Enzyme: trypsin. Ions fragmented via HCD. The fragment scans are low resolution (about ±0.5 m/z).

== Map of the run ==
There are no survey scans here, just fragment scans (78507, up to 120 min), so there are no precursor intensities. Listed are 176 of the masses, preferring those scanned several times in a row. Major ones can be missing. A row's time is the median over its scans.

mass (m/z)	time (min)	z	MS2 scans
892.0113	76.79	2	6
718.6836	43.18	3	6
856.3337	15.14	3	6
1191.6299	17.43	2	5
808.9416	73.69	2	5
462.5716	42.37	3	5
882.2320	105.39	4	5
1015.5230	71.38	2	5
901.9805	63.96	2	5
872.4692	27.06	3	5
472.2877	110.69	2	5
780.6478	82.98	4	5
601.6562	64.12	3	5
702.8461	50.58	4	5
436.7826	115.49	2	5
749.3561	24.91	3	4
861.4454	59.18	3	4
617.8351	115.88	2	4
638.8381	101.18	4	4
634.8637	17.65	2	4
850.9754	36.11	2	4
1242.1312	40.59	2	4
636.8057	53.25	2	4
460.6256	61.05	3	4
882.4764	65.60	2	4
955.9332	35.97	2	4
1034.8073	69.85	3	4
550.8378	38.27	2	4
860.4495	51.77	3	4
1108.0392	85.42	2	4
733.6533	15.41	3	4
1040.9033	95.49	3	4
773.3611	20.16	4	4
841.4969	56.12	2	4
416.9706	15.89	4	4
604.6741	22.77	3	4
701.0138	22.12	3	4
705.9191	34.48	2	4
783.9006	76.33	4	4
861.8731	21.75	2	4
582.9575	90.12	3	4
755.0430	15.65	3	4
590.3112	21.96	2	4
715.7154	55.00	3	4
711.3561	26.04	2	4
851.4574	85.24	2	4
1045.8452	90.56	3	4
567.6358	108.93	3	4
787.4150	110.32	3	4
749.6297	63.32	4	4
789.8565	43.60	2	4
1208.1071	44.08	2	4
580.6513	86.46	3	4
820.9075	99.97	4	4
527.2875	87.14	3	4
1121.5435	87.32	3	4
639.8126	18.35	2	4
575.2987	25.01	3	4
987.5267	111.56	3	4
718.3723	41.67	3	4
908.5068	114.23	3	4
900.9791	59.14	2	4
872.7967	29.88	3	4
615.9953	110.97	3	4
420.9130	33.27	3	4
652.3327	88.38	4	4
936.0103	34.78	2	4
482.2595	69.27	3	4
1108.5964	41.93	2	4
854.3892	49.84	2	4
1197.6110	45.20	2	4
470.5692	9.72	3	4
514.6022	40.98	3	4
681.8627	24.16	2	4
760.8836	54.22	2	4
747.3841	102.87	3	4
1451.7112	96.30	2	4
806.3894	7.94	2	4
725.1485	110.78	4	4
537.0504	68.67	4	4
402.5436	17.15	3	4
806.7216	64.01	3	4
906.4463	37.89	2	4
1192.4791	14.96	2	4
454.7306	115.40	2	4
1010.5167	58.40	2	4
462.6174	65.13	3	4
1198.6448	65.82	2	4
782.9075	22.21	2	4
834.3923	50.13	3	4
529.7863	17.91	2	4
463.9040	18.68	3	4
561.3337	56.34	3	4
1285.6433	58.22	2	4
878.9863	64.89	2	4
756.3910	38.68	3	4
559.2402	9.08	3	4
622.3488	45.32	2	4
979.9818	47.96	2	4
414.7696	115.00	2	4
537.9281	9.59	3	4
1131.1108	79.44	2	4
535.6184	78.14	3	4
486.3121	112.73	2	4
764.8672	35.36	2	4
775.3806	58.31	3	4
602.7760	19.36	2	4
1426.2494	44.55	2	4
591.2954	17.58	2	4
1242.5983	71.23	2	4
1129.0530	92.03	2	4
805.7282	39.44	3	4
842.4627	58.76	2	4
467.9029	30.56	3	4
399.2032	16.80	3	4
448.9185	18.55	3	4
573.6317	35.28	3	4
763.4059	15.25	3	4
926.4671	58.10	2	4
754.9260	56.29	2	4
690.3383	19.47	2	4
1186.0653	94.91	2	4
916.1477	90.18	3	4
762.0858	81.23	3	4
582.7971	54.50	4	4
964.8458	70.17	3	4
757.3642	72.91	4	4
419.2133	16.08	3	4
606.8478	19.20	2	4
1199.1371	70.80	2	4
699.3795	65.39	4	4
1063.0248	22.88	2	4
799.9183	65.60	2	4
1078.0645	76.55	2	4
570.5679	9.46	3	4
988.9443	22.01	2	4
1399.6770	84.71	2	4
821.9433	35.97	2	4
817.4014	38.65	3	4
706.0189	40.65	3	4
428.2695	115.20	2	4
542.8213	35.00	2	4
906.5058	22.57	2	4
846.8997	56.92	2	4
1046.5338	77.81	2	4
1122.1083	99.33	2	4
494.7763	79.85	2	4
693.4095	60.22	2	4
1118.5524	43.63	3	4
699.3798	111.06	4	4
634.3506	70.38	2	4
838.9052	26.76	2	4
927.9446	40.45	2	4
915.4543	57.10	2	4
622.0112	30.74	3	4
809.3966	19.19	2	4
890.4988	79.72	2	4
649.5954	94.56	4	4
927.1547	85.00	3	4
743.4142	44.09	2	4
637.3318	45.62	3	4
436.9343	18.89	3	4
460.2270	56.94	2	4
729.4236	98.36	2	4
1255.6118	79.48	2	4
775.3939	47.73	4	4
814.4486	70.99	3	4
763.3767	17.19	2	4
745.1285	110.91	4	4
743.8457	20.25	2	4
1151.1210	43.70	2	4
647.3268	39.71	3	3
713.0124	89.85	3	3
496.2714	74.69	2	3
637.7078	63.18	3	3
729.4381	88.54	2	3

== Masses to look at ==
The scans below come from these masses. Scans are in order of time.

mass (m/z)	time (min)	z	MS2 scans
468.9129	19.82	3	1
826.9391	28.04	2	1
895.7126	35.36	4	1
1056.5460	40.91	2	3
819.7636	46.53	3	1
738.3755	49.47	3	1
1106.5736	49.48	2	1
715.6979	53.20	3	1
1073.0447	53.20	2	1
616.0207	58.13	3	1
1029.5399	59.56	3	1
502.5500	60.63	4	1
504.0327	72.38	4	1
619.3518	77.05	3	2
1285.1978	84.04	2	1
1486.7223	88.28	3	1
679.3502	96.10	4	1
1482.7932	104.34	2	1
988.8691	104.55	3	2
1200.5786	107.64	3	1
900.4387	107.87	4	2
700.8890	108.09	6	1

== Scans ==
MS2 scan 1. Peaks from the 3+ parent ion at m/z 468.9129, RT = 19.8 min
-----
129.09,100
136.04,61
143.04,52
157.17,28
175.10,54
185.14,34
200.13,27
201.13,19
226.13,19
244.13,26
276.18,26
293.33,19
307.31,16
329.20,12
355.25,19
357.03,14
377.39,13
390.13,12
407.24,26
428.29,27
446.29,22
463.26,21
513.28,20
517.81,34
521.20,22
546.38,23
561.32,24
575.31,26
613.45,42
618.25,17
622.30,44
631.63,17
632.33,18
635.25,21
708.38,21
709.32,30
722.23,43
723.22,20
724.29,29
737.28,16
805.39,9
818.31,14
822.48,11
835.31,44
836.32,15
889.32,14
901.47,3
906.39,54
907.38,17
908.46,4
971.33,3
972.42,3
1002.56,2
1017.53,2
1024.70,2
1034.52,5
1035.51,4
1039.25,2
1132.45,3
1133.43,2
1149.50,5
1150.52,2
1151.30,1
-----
Peptide candidates: {"AAIDKALSNNMTR": "near certain"}
Ion assignments: y1 (175.10), y2 (276.18), y3 (407.24), y4 (521.20), y5 (635.25), y6 (722.23), y7 (835.31), y8 (906.39), y9 (1034.52), y9^2 (517.81), y10 (1149.50), y10^2 (575.31), y11^2 (631.63), b2 (143.04), y3-17 (390.13), y5-17 (618.25), y7-17 (818.31), y10-17 (1132.45), parent-18^3 (463.26), y6+i (723.22), y7+i (836.32), y8+i (907.38), y9+i (1035.51), y10-17+i (1133.43), y10+i (1150.52)

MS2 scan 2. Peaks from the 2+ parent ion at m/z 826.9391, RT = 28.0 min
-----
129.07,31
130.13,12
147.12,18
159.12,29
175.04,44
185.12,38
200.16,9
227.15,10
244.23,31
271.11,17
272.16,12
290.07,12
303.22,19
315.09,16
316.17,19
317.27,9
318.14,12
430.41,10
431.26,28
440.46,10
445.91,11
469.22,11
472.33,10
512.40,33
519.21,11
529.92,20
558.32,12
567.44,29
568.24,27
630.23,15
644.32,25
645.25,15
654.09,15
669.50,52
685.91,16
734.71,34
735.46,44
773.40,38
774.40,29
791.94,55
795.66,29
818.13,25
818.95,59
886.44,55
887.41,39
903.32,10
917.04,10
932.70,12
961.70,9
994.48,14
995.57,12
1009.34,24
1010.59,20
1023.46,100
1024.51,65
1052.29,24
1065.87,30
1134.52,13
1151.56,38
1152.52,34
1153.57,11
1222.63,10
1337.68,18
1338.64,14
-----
Peptide candidates: {"LAMWQHLENVKQR": "near certain"}
Ion assignments: y1 (175.04), y2 (303.22), y3 (431.26), y5 (644.32), y6 (773.40), y7 (886.44), y8 (1023.46), y8^2 (512.40), y9 (1151.56), y10 (1337.68), y10^2 (669.50), y11^2 (734.71), b2 (185.12), b3 (316.17), b5 (630.23), b8 (1009.34), b10 (1222.63), y9-17 (1134.52), y9-18^2 (567.44), parent-18^2 (818.13), Imm-W (159.12), y7+i (887.41), y8+i (1024.51), y9+i (1152.52), y10+i (1338.64)

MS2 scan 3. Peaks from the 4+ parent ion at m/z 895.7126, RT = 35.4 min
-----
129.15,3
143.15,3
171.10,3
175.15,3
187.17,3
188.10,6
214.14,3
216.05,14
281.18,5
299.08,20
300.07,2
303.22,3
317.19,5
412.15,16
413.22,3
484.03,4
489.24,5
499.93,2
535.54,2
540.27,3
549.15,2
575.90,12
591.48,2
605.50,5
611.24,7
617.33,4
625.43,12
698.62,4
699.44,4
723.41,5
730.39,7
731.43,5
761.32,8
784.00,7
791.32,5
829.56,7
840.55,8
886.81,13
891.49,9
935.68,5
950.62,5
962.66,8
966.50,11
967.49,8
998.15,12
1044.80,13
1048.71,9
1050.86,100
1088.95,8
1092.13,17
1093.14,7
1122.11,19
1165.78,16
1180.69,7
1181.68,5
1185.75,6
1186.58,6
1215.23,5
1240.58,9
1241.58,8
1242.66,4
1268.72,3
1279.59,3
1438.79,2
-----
Peptide candidates: {"NTTIPTK[Carbamyl]HSQVFSTAEDNQSAVTIHVLQGERK": "likely"}
Ion assignments: y2 (303.22), y4 (489.24), y5 (617.33), y6 (730.39), y7 (829.56), y8 (966.50), y9^2 (540.27), y10 (1180.69), y15^2 (840.55), y17^2 (962.66), y18^2 (998.15), y19^2 (1048.71), y20^2 (1092.13), y21^2 (1165.78), y22^2 (1215.23), y28^3 (1050.86), b2 (216.05), b3 (317.19), y1-18 (129.15), b3-18 (299.08), b4-18 (412.15), b6-17 (611.24), a2 (188.10), parent-18^4 (891.49), y8+i (967.49), y10+i (1181.68)

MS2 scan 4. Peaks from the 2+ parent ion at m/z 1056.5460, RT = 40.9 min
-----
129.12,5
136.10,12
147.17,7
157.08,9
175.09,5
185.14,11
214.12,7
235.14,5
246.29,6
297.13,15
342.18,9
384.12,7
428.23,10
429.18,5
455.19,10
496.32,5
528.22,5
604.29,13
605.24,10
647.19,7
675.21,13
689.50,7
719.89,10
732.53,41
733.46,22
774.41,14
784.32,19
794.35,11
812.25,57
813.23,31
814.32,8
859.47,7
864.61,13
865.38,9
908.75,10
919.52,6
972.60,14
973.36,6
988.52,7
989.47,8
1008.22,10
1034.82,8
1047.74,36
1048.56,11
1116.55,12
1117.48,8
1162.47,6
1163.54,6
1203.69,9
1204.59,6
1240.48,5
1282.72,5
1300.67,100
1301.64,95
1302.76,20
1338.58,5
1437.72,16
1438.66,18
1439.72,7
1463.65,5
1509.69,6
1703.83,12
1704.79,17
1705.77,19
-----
Peptide candidates: {"PAQSSGFHPSGSVVAVGTLTGR": "near certain"}
Ion assignments: y1 (175.09), y6 (604.29), y8 (774.41), y12 (1116.55), y13 (1203.69), y14 (1300.67), y15 (1437.72), y15^2 (719.89), y19^2 (908.75), y21^2 (1008.22), b3 (297.13), b4 (384.12), b6 (528.22), b7 (675.21), b8 (812.25), b14 (1338.58), y1-18 (157.08), y2-18 (214.12), y4-18 (428.23), y14-18 (1282.72), b8-18 (794.35), a7 (647.19), a8 (784.32), y10 or y20^2 (972.60), parent-18^2 (1047.74), b8+i (813.23), y12+i (1117.48), y13+i (1204.59), y14+i (1301.64), y15+i (1438.66)

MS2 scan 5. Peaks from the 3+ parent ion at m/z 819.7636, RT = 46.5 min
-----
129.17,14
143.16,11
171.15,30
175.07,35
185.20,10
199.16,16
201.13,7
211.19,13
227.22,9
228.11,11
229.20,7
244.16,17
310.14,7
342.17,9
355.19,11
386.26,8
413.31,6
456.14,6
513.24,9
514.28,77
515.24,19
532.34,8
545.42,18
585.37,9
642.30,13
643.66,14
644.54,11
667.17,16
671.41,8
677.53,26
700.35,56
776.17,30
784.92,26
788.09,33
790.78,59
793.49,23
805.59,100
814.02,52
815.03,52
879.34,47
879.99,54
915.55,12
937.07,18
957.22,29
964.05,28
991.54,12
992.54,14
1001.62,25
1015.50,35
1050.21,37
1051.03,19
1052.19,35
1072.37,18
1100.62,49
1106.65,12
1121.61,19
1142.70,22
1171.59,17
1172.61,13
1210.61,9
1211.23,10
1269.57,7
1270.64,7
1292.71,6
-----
Peptide candidates: {"VVRTEDEMGLRVAETPESVIAR": "near certain"}
Ion assignments: y1 (175.07), y5 (545.42), y7^2 (386.26), y10 (1072.37), y11 (1171.59), y16^2 (879.34), y17^2 (937.07), y19^2 (1052.19), b2 (199.16), b3 (355.19), b4 (456.14), b5 (585.37), b6 (700.35), b11^2 (643.66), b14^2 (793.49), b17^2 (957.22), b19^2 (1050.21), b20^2 (1106.65), y2-18 (228.11), y3-17 (342.17), b11-17 (1269.57), b18-18^2 (991.54), a2 (171.15), y9 or y18^2 (1001.62), parent-18^3 (814.02), y11+i (1172.61), b11-17+i (1270.64)

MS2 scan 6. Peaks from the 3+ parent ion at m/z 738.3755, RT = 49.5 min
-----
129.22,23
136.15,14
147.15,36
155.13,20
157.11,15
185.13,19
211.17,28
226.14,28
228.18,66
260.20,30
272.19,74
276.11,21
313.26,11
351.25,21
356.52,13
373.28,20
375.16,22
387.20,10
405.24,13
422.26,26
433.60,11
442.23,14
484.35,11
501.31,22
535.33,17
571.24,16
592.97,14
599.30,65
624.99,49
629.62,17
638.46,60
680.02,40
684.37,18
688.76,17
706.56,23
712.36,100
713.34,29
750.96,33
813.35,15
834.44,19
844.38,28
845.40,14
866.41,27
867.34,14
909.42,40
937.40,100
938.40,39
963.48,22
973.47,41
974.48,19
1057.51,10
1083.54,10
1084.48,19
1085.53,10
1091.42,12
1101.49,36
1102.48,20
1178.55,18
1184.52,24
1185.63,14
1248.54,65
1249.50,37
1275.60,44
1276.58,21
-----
Peptide candidates: {"RQANELPGAPSQEEAVIAFGK picked at isotope +1": "likely", "RQANELPGAPSQ[Deamidated]EEAVIAFGK": "long shot"}
Ion assignments under the best match: y1 (147.15), y3 (351.25), y4 (422.26), y5 (535.33), y8 (834.44), y9 (963.48), y10 (1091.42), y11 (1178.55), y12 (1275.60), y12^2 (638.46), y15^2 (750.96), b5 (599.30), b6 (712.36), b8 (866.41), b9 (937.40), b12^2 (624.99), a4 (442.23), a5 (571.24), a6 (684.37), a9 (909.42), b7^2 or y4-17 (405.24), b6+i (713.34), b8+i (867.34), b9+i (938.40), y12+i (1276.58)

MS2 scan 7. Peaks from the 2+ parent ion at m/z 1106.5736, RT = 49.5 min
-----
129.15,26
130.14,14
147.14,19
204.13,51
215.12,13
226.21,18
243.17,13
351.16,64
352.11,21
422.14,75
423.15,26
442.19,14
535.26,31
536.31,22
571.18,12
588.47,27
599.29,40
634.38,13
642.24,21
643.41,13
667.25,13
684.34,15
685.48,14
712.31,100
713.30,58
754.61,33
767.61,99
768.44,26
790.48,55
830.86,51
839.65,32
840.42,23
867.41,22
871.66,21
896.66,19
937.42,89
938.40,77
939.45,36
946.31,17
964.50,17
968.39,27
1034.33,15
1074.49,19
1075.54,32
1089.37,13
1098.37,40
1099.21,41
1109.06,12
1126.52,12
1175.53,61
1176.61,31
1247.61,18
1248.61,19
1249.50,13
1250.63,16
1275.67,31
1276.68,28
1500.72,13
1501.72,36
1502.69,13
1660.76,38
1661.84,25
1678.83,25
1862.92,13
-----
Peptide candidates: {"RQANELPGAPSQEEAVIAFGK": "near certain"}
Ion assignments: y1 (147.14), y2 (204.13), y3 (351.16), y4 (422.14), y5 (535.26), y6 (634.38), y12 (1275.67), y15 (1500.72), y19^2 (964.50), b5 (599.29), b6 (712.31), b9 (937.42), b14^2 (754.61), b16^2 (839.65), y10-17 (1074.49), b16-17 (1660.76), a4 (442.19), a5 (571.18), a6 (684.34), a1 or y1-18 (129.15), parent-17^2 (1098.37), y3+i (352.11), y4+i (423.15), b6+i (713.30), y12+i (1276.68), b16-17+i (1661.84)

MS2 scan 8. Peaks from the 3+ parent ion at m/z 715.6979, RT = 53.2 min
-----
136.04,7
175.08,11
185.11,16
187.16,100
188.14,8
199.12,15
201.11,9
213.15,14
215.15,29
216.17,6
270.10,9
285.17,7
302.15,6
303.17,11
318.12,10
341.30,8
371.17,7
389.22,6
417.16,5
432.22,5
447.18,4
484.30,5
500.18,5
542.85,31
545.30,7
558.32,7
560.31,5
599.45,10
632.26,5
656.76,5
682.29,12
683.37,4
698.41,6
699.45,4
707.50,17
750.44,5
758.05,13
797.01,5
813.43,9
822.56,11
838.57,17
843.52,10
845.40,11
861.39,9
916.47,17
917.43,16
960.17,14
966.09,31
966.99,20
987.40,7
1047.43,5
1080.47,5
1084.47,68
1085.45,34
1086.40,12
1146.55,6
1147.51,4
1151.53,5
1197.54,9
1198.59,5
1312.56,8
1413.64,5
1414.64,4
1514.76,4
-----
Peptide candidates: {"TISSLETTDLPAAYHIEQR": "near certain"}
Ion assignments: y1 (175.08), y2 (303.17), y3 (432.22), y4 (545.30), y5 (682.29), y6 (845.40), y7 (916.47), y8 (987.40), y9 (1084.47), y9^2 (542.85), y10 (1197.54), y10^2 (599.45), y11 (1312.56), y11^2 (656.76), y12 (1413.64), y12^2 (707.50), y13 (1514.76), y13^2 (758.05), y14^2 (822.56), y17^2 (966.09), b2 (215.15), b3 (302.15), b4 (389.22), b8^2 (417.16), y2-18 (285.17), y12-18^2 (698.41), y14-18^2 (813.43), b4-18 (371.17), b5-18 (484.30), a2 (187.16), Imm-Y (136.04), y5+i (683.37), y9+i (1085.45), y10+i (1198.59), y12+i (1414.64)

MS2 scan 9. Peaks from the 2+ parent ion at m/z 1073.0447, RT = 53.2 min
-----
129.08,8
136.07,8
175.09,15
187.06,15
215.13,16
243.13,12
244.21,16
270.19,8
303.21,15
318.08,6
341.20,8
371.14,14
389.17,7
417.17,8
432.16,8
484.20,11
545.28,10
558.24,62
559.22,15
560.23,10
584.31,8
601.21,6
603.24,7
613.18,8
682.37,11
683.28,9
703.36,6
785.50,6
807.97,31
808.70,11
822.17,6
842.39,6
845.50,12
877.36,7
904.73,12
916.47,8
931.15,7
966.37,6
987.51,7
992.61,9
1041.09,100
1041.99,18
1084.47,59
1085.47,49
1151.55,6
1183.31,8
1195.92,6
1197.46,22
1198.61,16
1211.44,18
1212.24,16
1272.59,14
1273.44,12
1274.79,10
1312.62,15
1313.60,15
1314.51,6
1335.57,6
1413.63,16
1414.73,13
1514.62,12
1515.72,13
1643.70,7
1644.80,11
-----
Same neutral mass as scan 8, in a different charge state and at about the same time. The peaks in common include that scan's y6, y7, y8, y9, y10, y11, y12 and y13.
Peptide candidates: {"TISSLETTDLPAAYHIEQR": "near certain"}
Ion assignments: y1 (175.09), y2 (303.21), y3 (432.16), y4 (545.28), y5 (682.37), y6 (845.50), y7 (916.47), y8 (987.51), y9 (1084.47), y10 (1197.46), y11 (1312.62), y12 (1413.63), y13 (1514.62), y14 (1643.70), b2 (215.13), b4 (389.17), b4-18 (371.14), b5-18 (484.20), b6-18 (613.18), a2 (187.06), a6 (603.24), a13 (1272.59), Imm-Y (136.07), y9+i (1085.47), y10+i (1198.61), y11+i (1313.60), y12+i (1414.73), y13+i (1515.72)

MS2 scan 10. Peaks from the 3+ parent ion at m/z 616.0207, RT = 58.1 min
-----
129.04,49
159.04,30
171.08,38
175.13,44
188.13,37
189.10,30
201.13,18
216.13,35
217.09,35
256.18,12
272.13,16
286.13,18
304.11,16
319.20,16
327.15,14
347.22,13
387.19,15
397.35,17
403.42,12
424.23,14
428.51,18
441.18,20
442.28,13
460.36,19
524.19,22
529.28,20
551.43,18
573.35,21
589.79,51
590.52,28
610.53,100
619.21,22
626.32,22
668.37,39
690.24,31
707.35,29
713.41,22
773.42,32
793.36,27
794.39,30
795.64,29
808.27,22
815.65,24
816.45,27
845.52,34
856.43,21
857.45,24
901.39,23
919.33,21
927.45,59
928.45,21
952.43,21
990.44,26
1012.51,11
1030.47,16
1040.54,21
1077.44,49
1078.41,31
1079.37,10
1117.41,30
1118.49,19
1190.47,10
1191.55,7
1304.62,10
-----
Peptide candidates: {"RVLALDMGALVAGAK[Acetyl]YR": "toss-up"}
Ion assignments: y1 (175.13), y6 (707.35), y8^2 (460.36), y9 (990.44), y10^2 (524.19), y11^2 (589.79), y16^2 (845.52), b2 (256.18), b6 (668.37), b8 (856.43), b9 (927.45), b10 (1040.54), a1 (129.04), b9+i (928.45)

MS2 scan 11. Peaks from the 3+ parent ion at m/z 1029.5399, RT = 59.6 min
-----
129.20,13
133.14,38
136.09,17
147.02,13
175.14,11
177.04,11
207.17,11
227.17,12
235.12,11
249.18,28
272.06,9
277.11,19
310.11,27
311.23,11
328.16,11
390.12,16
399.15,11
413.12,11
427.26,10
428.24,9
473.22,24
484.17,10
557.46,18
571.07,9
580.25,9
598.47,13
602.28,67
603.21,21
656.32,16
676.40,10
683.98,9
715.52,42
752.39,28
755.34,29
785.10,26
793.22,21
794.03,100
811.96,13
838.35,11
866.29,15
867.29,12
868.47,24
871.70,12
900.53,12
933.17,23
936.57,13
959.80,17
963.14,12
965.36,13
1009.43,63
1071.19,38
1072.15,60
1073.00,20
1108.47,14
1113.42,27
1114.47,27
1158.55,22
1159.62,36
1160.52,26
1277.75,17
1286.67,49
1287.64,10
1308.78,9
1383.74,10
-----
Peptide candidates: no peptide assigned

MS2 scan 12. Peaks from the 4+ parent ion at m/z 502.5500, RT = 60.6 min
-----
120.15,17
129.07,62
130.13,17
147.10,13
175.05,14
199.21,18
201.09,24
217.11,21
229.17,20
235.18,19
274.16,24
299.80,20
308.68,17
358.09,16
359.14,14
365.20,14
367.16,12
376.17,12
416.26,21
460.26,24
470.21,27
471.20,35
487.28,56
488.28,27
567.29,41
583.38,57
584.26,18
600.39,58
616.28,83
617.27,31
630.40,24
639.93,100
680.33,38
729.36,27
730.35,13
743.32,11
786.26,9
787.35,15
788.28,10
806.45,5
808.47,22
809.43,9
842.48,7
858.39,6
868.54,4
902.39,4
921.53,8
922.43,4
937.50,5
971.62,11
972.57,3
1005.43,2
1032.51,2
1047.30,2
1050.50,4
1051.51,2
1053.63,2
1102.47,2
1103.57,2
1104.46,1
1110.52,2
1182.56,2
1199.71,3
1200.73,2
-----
Peptide candidates: {"RPIAEIKPMELLEALRK": "near certain"}
Ion assignments: y1 (147.10), y3 (416.26), y4 (487.28), y5 (616.28), y5^2 (308.68), y6 (729.36), y6^2 (365.20), y7 (842.48), y8 (971.62), y10 (1199.71), y10^2 (600.39), b3 (367.16), b5 (567.29), b6 (680.33), b7 (808.47), b10^2 (583.38), b11^2 (639.93), y4-17 (470.21), y15-18^2 (868.54), b14-18^2 (787.35), a1 or y1-18 (129.07), y5+i (617.27), y6+i (730.35), b7+i (809.43), y8+i (972.57), y10+i (1200.73)

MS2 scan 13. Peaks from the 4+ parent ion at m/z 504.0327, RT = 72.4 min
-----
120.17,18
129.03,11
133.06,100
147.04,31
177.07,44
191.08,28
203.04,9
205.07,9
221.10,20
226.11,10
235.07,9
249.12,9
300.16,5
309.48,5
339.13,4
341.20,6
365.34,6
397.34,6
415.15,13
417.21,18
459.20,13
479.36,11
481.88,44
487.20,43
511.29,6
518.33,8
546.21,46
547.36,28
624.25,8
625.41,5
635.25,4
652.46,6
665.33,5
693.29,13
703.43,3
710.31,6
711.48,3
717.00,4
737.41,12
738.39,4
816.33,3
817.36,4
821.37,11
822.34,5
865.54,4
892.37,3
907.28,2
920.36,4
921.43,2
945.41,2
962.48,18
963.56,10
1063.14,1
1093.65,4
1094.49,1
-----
Peptide candidates: {"RIFEFQVMPQLLNHLK": "near certain"}
Ion assignments: y1 (147.04), y4 (511.29), y5 (624.25), y6 (737.41), y7 (865.54), y8 (962.48), y8^2 (481.88), y9 (1093.65), b3 (417.21), b4 (546.21), b5 (693.29), b6 (821.37), b7 (920.36), a5 (665.33), a1 or y1-18 (129.03), Imm-F (120.17), y6+i (738.39), b6+i (822.34), b7+i (921.43), y8+i (963.56), y9+i (1094.49)

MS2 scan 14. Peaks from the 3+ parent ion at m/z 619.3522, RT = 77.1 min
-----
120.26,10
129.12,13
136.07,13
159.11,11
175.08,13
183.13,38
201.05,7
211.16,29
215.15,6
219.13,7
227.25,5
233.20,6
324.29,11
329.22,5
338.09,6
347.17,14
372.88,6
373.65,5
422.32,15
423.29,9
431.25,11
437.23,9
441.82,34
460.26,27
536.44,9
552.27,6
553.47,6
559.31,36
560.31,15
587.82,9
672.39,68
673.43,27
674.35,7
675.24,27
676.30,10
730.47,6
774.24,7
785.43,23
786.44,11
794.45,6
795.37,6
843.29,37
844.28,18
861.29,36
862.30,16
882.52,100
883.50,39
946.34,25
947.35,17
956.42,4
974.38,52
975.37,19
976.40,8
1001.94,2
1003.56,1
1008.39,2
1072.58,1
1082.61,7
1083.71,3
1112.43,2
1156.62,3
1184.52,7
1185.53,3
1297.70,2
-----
Peptide candidates: {"W[Oxidation]RSNDVSLPILVLTAR": "likely"}
Ion assignments: y1 (175.08), y3 (347.17), y4 (460.26), y5 (559.31), y6 (672.39), y7 (785.43), y8 (882.52), y8^2 (441.82), y10 (1082.61), y15^3 (552.27), b5 (675.24), b5^2 (338.09), b6 (774.24), b7 (861.29), b7^2 (431.25), b8 (974.38), b9^2 (536.44), b10 (1184.52), b11 (1297.70), b7-18 (843.29), b7-18^2 (422.32), b8-18 (956.42), y6+i (673.43), b5+i (676.30), y7+i (786.44), b7+i (862.30), y8+i (883.50), b8+i (975.37), y10+i (1083.71), b10+i (1185.53)

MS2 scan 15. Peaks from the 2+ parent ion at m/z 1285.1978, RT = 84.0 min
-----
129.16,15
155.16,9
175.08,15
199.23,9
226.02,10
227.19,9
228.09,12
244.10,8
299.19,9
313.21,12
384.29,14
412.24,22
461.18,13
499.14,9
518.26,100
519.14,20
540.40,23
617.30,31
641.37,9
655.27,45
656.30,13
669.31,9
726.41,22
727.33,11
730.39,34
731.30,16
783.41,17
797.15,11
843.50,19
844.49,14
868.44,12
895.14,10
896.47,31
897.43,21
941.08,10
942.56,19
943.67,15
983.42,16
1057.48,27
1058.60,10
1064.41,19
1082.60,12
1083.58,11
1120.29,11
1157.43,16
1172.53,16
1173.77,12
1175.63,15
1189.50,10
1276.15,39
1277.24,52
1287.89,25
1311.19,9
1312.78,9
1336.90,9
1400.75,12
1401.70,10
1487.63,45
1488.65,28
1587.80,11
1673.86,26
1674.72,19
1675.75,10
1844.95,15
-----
Peptide candidates: {"KVALQDAGLSVSDIDDVILVGGQTR": "near certain"}
Ion assignments: y1 (175.08), y4 (461.18), y5 (518.26), y6 (617.30), y7 (730.39), y8 (843.50), y9 (942.56), y10 (1057.48), y11 (1172.53), y13 (1400.75), y14 (1487.63), y16 (1673.86), b2 (228.09), b3 (299.19), b4 (412.24), b5 (540.40), b6 (655.27), b7 (726.41), b8 (783.41), b9 (896.47), b10 (983.42), b11 (1082.60), a4 (384.29), a9 (868.44), parent-18^2 (1276.15), y5+i (519.14), b6+i (656.30), b7+i (727.33), y7+i (731.30), b9+i (897.43), y10+i (1058.60), y13+i (1401.70), y14+i (1488.65), y16+i (1674.72)

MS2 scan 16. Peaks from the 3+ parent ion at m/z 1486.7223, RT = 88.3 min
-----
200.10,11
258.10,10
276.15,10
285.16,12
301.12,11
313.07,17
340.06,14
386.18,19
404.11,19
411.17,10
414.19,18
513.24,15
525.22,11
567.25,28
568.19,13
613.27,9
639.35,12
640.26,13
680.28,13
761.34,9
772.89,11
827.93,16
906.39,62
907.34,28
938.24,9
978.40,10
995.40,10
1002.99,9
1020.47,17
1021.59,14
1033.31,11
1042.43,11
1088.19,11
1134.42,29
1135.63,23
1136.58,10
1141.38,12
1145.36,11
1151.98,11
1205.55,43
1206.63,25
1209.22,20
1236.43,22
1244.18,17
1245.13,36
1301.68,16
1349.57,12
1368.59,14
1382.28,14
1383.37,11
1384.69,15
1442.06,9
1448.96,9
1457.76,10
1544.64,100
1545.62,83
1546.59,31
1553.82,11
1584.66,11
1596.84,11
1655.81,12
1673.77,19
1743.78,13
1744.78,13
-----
Peptide candidates: {"VGQIDGEAWHQFSQ[Deamidated]QYNAQTQALLAQPEIANNPELYQEK": "long shot", "VGQIDGEAWHQFSQQYN[Deamidated]AQTQALLAQPEIANNPELYQEK": "long shot", "VGQIDGEAWHQFSQQYNAQTQALLAQPEIANNPELYQEK picked at isotope +1": "long shot", "VGQIDGEAWHQFSQQ[Deamidated]YNAQTQALLAQPEIANNPELYQEK": "long shot"}
Ion assignments under the best match: y2 (276.15), y3 (404.11), y4 (567.25), y5 (680.28), y7 (906.39), y8 (1020.47), y9 (1134.42), y10 (1205.55), y13 (1544.64), y13^2 (772.89), y15 (1743.78), b3 (285.16), b5 (513.24), b12 (1368.59), b14 (1584.66), b17^2 (995.40), b20^2 (1145.36), b22^2 (1245.13), b23^2 (1301.68), b26^2 (1457.76), y2-18 (258.10), y3-18 (386.18), y14-17 (1655.81), b25-18^2 (1384.69), b24-17^2 or b24-18^2 (1349.57), y4+i (568.19), y7+i (907.34), y10+i (1206.63), y13+i (1545.62), y15+i (1744.78)

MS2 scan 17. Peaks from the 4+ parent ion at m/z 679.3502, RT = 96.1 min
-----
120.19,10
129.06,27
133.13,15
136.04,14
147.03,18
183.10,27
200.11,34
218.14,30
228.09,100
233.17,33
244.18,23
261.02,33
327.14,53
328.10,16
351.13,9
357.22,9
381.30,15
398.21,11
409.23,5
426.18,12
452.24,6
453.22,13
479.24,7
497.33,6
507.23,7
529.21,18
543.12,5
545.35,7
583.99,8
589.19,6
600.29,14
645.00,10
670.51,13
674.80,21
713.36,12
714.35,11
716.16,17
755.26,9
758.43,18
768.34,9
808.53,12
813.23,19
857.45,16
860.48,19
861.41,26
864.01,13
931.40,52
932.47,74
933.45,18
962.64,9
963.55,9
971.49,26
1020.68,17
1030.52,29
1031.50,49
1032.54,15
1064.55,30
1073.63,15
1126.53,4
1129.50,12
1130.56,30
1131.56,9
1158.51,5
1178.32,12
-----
Peptide candidates: {"IFVGGLSVNTTVEDVKHYFEQFGK": "very likely"}
Ion assignments: y1 (147.03), y3 (351.13), y4 (479.24), y6 (755.26), y14^2 (864.01), y18^2 (1064.55), y21^2 (1178.32), b2 (261.02), b11^2 (545.35), y1-18 (129.06), a2 (233.17), parent-18^4 (674.80), Imm-F (120.19), Imm-Y (136.04)

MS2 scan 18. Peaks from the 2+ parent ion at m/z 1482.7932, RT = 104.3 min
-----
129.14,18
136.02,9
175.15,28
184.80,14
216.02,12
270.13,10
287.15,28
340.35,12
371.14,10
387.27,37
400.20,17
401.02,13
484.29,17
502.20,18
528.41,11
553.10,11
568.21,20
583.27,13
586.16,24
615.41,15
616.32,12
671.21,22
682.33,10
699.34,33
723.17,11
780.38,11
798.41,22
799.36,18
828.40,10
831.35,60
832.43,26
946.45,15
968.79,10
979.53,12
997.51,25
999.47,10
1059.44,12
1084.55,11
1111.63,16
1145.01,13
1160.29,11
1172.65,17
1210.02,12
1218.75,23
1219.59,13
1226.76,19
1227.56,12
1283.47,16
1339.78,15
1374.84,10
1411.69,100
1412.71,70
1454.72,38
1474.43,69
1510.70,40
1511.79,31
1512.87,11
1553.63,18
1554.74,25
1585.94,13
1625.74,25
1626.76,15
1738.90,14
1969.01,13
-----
Peptide candidates: {"SQAIEGLVKANDIDVPAALIDSEIDVLR": "near certain"}
Ion assignments: y1 (175.15), y3 (387.27), y4 (502.20), y5 (615.41), y7 (831.35), y8 (946.45), y9 (1059.44), y10 (1172.65), y13 (1411.69), y14 (1510.70), y15 (1625.74), y16 (1738.90), y23^2 (1218.75), y24^2 (1283.47), b2 (216.02), b3 (287.15), b4 (400.20), b6 (586.16), b7 (699.34), b8 (798.41), b10 (997.51), b11 (1111.63), b12 (1226.76), b14 (1454.72), b15 (1553.63), y4-18 (484.29), b6-18 (568.21), b7-17 (682.33), b8-18 (780.38), b10-18 (979.53), a7 (671.21), b3-17 or y2-18 (270.13), b13 or y25^2 (1339.78), y7+i (832.43), b12+i (1227.56), y13+i (1412.71), y14+i (1511.79), y15+i (1626.76)

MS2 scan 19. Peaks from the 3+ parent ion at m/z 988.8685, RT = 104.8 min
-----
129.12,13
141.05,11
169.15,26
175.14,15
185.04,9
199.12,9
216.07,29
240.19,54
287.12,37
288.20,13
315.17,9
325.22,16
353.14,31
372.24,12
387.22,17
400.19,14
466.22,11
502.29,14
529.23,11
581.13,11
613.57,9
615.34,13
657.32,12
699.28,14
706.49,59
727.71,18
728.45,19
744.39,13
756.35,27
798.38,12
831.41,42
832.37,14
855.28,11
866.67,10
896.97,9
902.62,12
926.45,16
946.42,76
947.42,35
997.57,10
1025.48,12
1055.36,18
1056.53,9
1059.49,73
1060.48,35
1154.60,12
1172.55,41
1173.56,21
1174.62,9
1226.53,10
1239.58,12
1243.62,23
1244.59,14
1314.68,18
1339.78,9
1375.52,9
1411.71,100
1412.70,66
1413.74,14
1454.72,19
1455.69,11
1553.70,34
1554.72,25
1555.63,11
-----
The same neutral mass as scan 18, in a different charge state and at about the same time. The peaks in common include scan 18's y3, y4, y5, y7, y8, y9, y10 and y13.
Peptide candidates: {"SQAIEGLVKANDIDVPAALIDSEIDVLR": "near certain"}
Ion assignments: y1 (175.14), y2 (288.20), y3 (387.22), y4 (502.29), y5 (615.34), y6 (744.39), y7 (831.41), y8 (946.42), y9 (1059.49), y10 (1172.55), y11 (1243.62), y12 (1314.68), y13 (1411.71), y13^2 (706.49), y26^2 (1375.52), b2 (216.07), b3 (287.12), b4 (400.19), b5 (529.23), b7 (699.28), b8 (798.38), b9 (926.45), b10 (997.57), b12 (1226.53), b14 (1454.72), b14^2 (727.71), b15 (1553.70), b18^2 (896.97), y10-18 (1154.60), y14^2 or y21^3 (756.35), y25^2 or b13 (1339.78), y7+i (832.37), y8+i (947.42), y9+i (1060.48), y10+i (1173.56), y11+i (1244.59), y13+i (1412.70), b14+i (1455.69), b15+i (1554.72)

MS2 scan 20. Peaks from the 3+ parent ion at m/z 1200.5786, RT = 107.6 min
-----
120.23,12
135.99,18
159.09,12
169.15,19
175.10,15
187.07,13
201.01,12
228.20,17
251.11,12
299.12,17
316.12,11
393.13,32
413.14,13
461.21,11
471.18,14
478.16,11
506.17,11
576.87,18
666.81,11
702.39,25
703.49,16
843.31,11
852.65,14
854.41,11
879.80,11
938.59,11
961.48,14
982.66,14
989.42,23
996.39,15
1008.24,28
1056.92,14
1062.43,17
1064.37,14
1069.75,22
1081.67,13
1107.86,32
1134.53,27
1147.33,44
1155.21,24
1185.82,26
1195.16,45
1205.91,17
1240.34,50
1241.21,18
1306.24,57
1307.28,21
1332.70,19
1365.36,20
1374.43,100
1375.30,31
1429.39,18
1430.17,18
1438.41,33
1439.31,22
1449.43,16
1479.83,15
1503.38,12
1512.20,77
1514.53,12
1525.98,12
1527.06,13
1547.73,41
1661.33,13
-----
Peptide candidates: {"FMNLAFQHMADTAERLN[Deamidated]EFPEQFEPLFGLR": "likely"}
Ion assignments: y1 (175.10), y6 (702.39), y11 (1332.70), y11^2 (666.81), y12 (1479.83), y19^2 (1147.33), y21^2 (1240.34), y22^2 (1306.24), y23^2 (1374.43), y24^2 (1438.41), y25^2 (1512.20), y26^2 (1547.73), y28^2 (1661.33), y28^3 (1107.86), b3 (393.13), b4 (506.17), b8 (989.42), b17^2 (996.39), b19^2 (1134.53), y25-18^2 (1503.38), a2 (251.11), y8-17 or a8 (961.48)

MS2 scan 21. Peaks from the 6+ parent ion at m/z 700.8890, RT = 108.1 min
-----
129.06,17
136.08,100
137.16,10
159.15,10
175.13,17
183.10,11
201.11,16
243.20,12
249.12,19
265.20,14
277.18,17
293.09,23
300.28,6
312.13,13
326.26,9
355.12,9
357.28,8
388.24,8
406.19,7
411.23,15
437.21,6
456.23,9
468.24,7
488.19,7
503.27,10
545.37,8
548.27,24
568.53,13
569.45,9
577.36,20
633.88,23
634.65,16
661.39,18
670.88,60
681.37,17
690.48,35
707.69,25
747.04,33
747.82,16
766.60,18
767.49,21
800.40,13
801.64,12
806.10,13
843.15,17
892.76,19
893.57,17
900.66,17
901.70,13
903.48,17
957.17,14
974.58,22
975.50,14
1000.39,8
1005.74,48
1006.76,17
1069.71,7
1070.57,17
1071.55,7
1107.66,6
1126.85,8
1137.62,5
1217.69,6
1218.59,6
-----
Peptide candidates: {"QATRKPTTPGDILLYEYLEPLDLKINELAELLHVHR picked at isotope +1": "near certain"}
Ion assignments: y1 (175.13), y2 (312.13), y3 (411.23), y4 (548.27), y5 (661.39), y6^2 (388.24), y7 (903.48), y8 (974.58), y15^2 (900.66), y17^2 (1005.74), y19^2 (1126.85), y20^3 (806.10), b5^2 (293.09), b11^2 (577.36), b12^2 (633.88), b13^2 (690.48), b14^2 (747.04), y9-18 (1069.71), b2-17 (183.10), y16^2 or b25^3 (957.17), y9-17 or y18^2 (1070.57), Imm-Y (136.08), y8+i (975.50)

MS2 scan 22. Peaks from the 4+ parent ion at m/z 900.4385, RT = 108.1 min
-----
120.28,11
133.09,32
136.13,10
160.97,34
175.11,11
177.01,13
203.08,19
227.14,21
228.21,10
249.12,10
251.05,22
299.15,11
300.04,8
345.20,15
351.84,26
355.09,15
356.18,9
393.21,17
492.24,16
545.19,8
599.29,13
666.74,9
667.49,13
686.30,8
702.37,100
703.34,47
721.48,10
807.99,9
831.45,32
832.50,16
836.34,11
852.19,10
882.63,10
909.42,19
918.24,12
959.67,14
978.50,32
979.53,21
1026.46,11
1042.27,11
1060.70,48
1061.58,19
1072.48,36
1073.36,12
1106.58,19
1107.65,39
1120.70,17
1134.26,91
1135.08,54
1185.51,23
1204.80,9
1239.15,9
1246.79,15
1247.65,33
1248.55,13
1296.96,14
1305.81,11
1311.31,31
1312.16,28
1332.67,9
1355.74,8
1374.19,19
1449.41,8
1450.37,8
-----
Peptide candidates: {"FMNLAFQHMADTAERLNEFPEQFEPLFGLR": "near certain"}
Ion assignments: y1 (175.11), y3 (345.20), y4 (492.24), y6 (702.37), y6^2 (351.84), y7 (831.45), y8 (978.50), y9 (1106.58), y11 (1332.67), y20^2 (1204.80), y22^2 (1305.81), y23^2 (1374.19), y28^3 (1107.65), b3 (393.21), b15^2 (882.63), b18^2 (1060.70), b19^2 (1134.26), b22^2 (1311.31), b24^2 (1449.41), y15-18^2 (909.42), a2 (251.05), y6+i (703.34), y7+i (832.50), y8+i (979.53)

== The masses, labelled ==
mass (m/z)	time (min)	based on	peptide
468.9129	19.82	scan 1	AAIDKALSNNMTR
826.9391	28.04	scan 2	LAMWQHLENVKQR
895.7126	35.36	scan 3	NTTIPTK[Carbamyl]HSQVFSTAEDNQSAVTIHVLQGERK (uncertain)
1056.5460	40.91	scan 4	PAQSSGFHPSGSVVAVGTLTGR
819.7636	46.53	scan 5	VVRTEDEMGLRVAETPESVIAR
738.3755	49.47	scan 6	RQANELPGAPSQEEAVIAFGK picked at isotope +1 (modification uncertain)
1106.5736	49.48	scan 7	RQANELPGAPSQEEAVIAFGK
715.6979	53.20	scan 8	TISSLETTDLPAAYHIEQR
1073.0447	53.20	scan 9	TISSLETTDLPAAYHIEQR
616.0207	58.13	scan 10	RVLALDMGALVAGAK[Acetyl]YR (uncertain)
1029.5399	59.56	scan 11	unknown
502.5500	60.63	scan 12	RPIAEIKPMELLEALRK
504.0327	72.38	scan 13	RIFEFQVMPQLLNHLK
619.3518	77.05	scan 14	W[Oxidation]RSNDVSLPILVLTAR (uncertain)
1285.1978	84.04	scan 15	KVALQDAGLSVSDIDDVILVGGQTR
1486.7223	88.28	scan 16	VGQIDGEAWHQFSQ[Deamidated]QYNAQTQALLAQPEIANNPELYQEK (only a guess)
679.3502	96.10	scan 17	IFVGGLSVNTTVEDVKHYFEQFGK
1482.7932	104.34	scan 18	SQAIEGLVKANDIDVPAALIDSEIDVLR
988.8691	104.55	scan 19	SQAIEGLVKANDIDVPAALIDSEIDVLR
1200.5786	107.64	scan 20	FMNLAFQHMADTAERLN[Deamidated]EFPEQFEPLFGLR (uncertain)
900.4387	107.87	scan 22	FMNLAFQHMADTAERLNEFPEQFEPLFGLR
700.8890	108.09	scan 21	QATRKPTTPGDILLYEYLEPLDLKINELAELLHVHR picked at isotope +1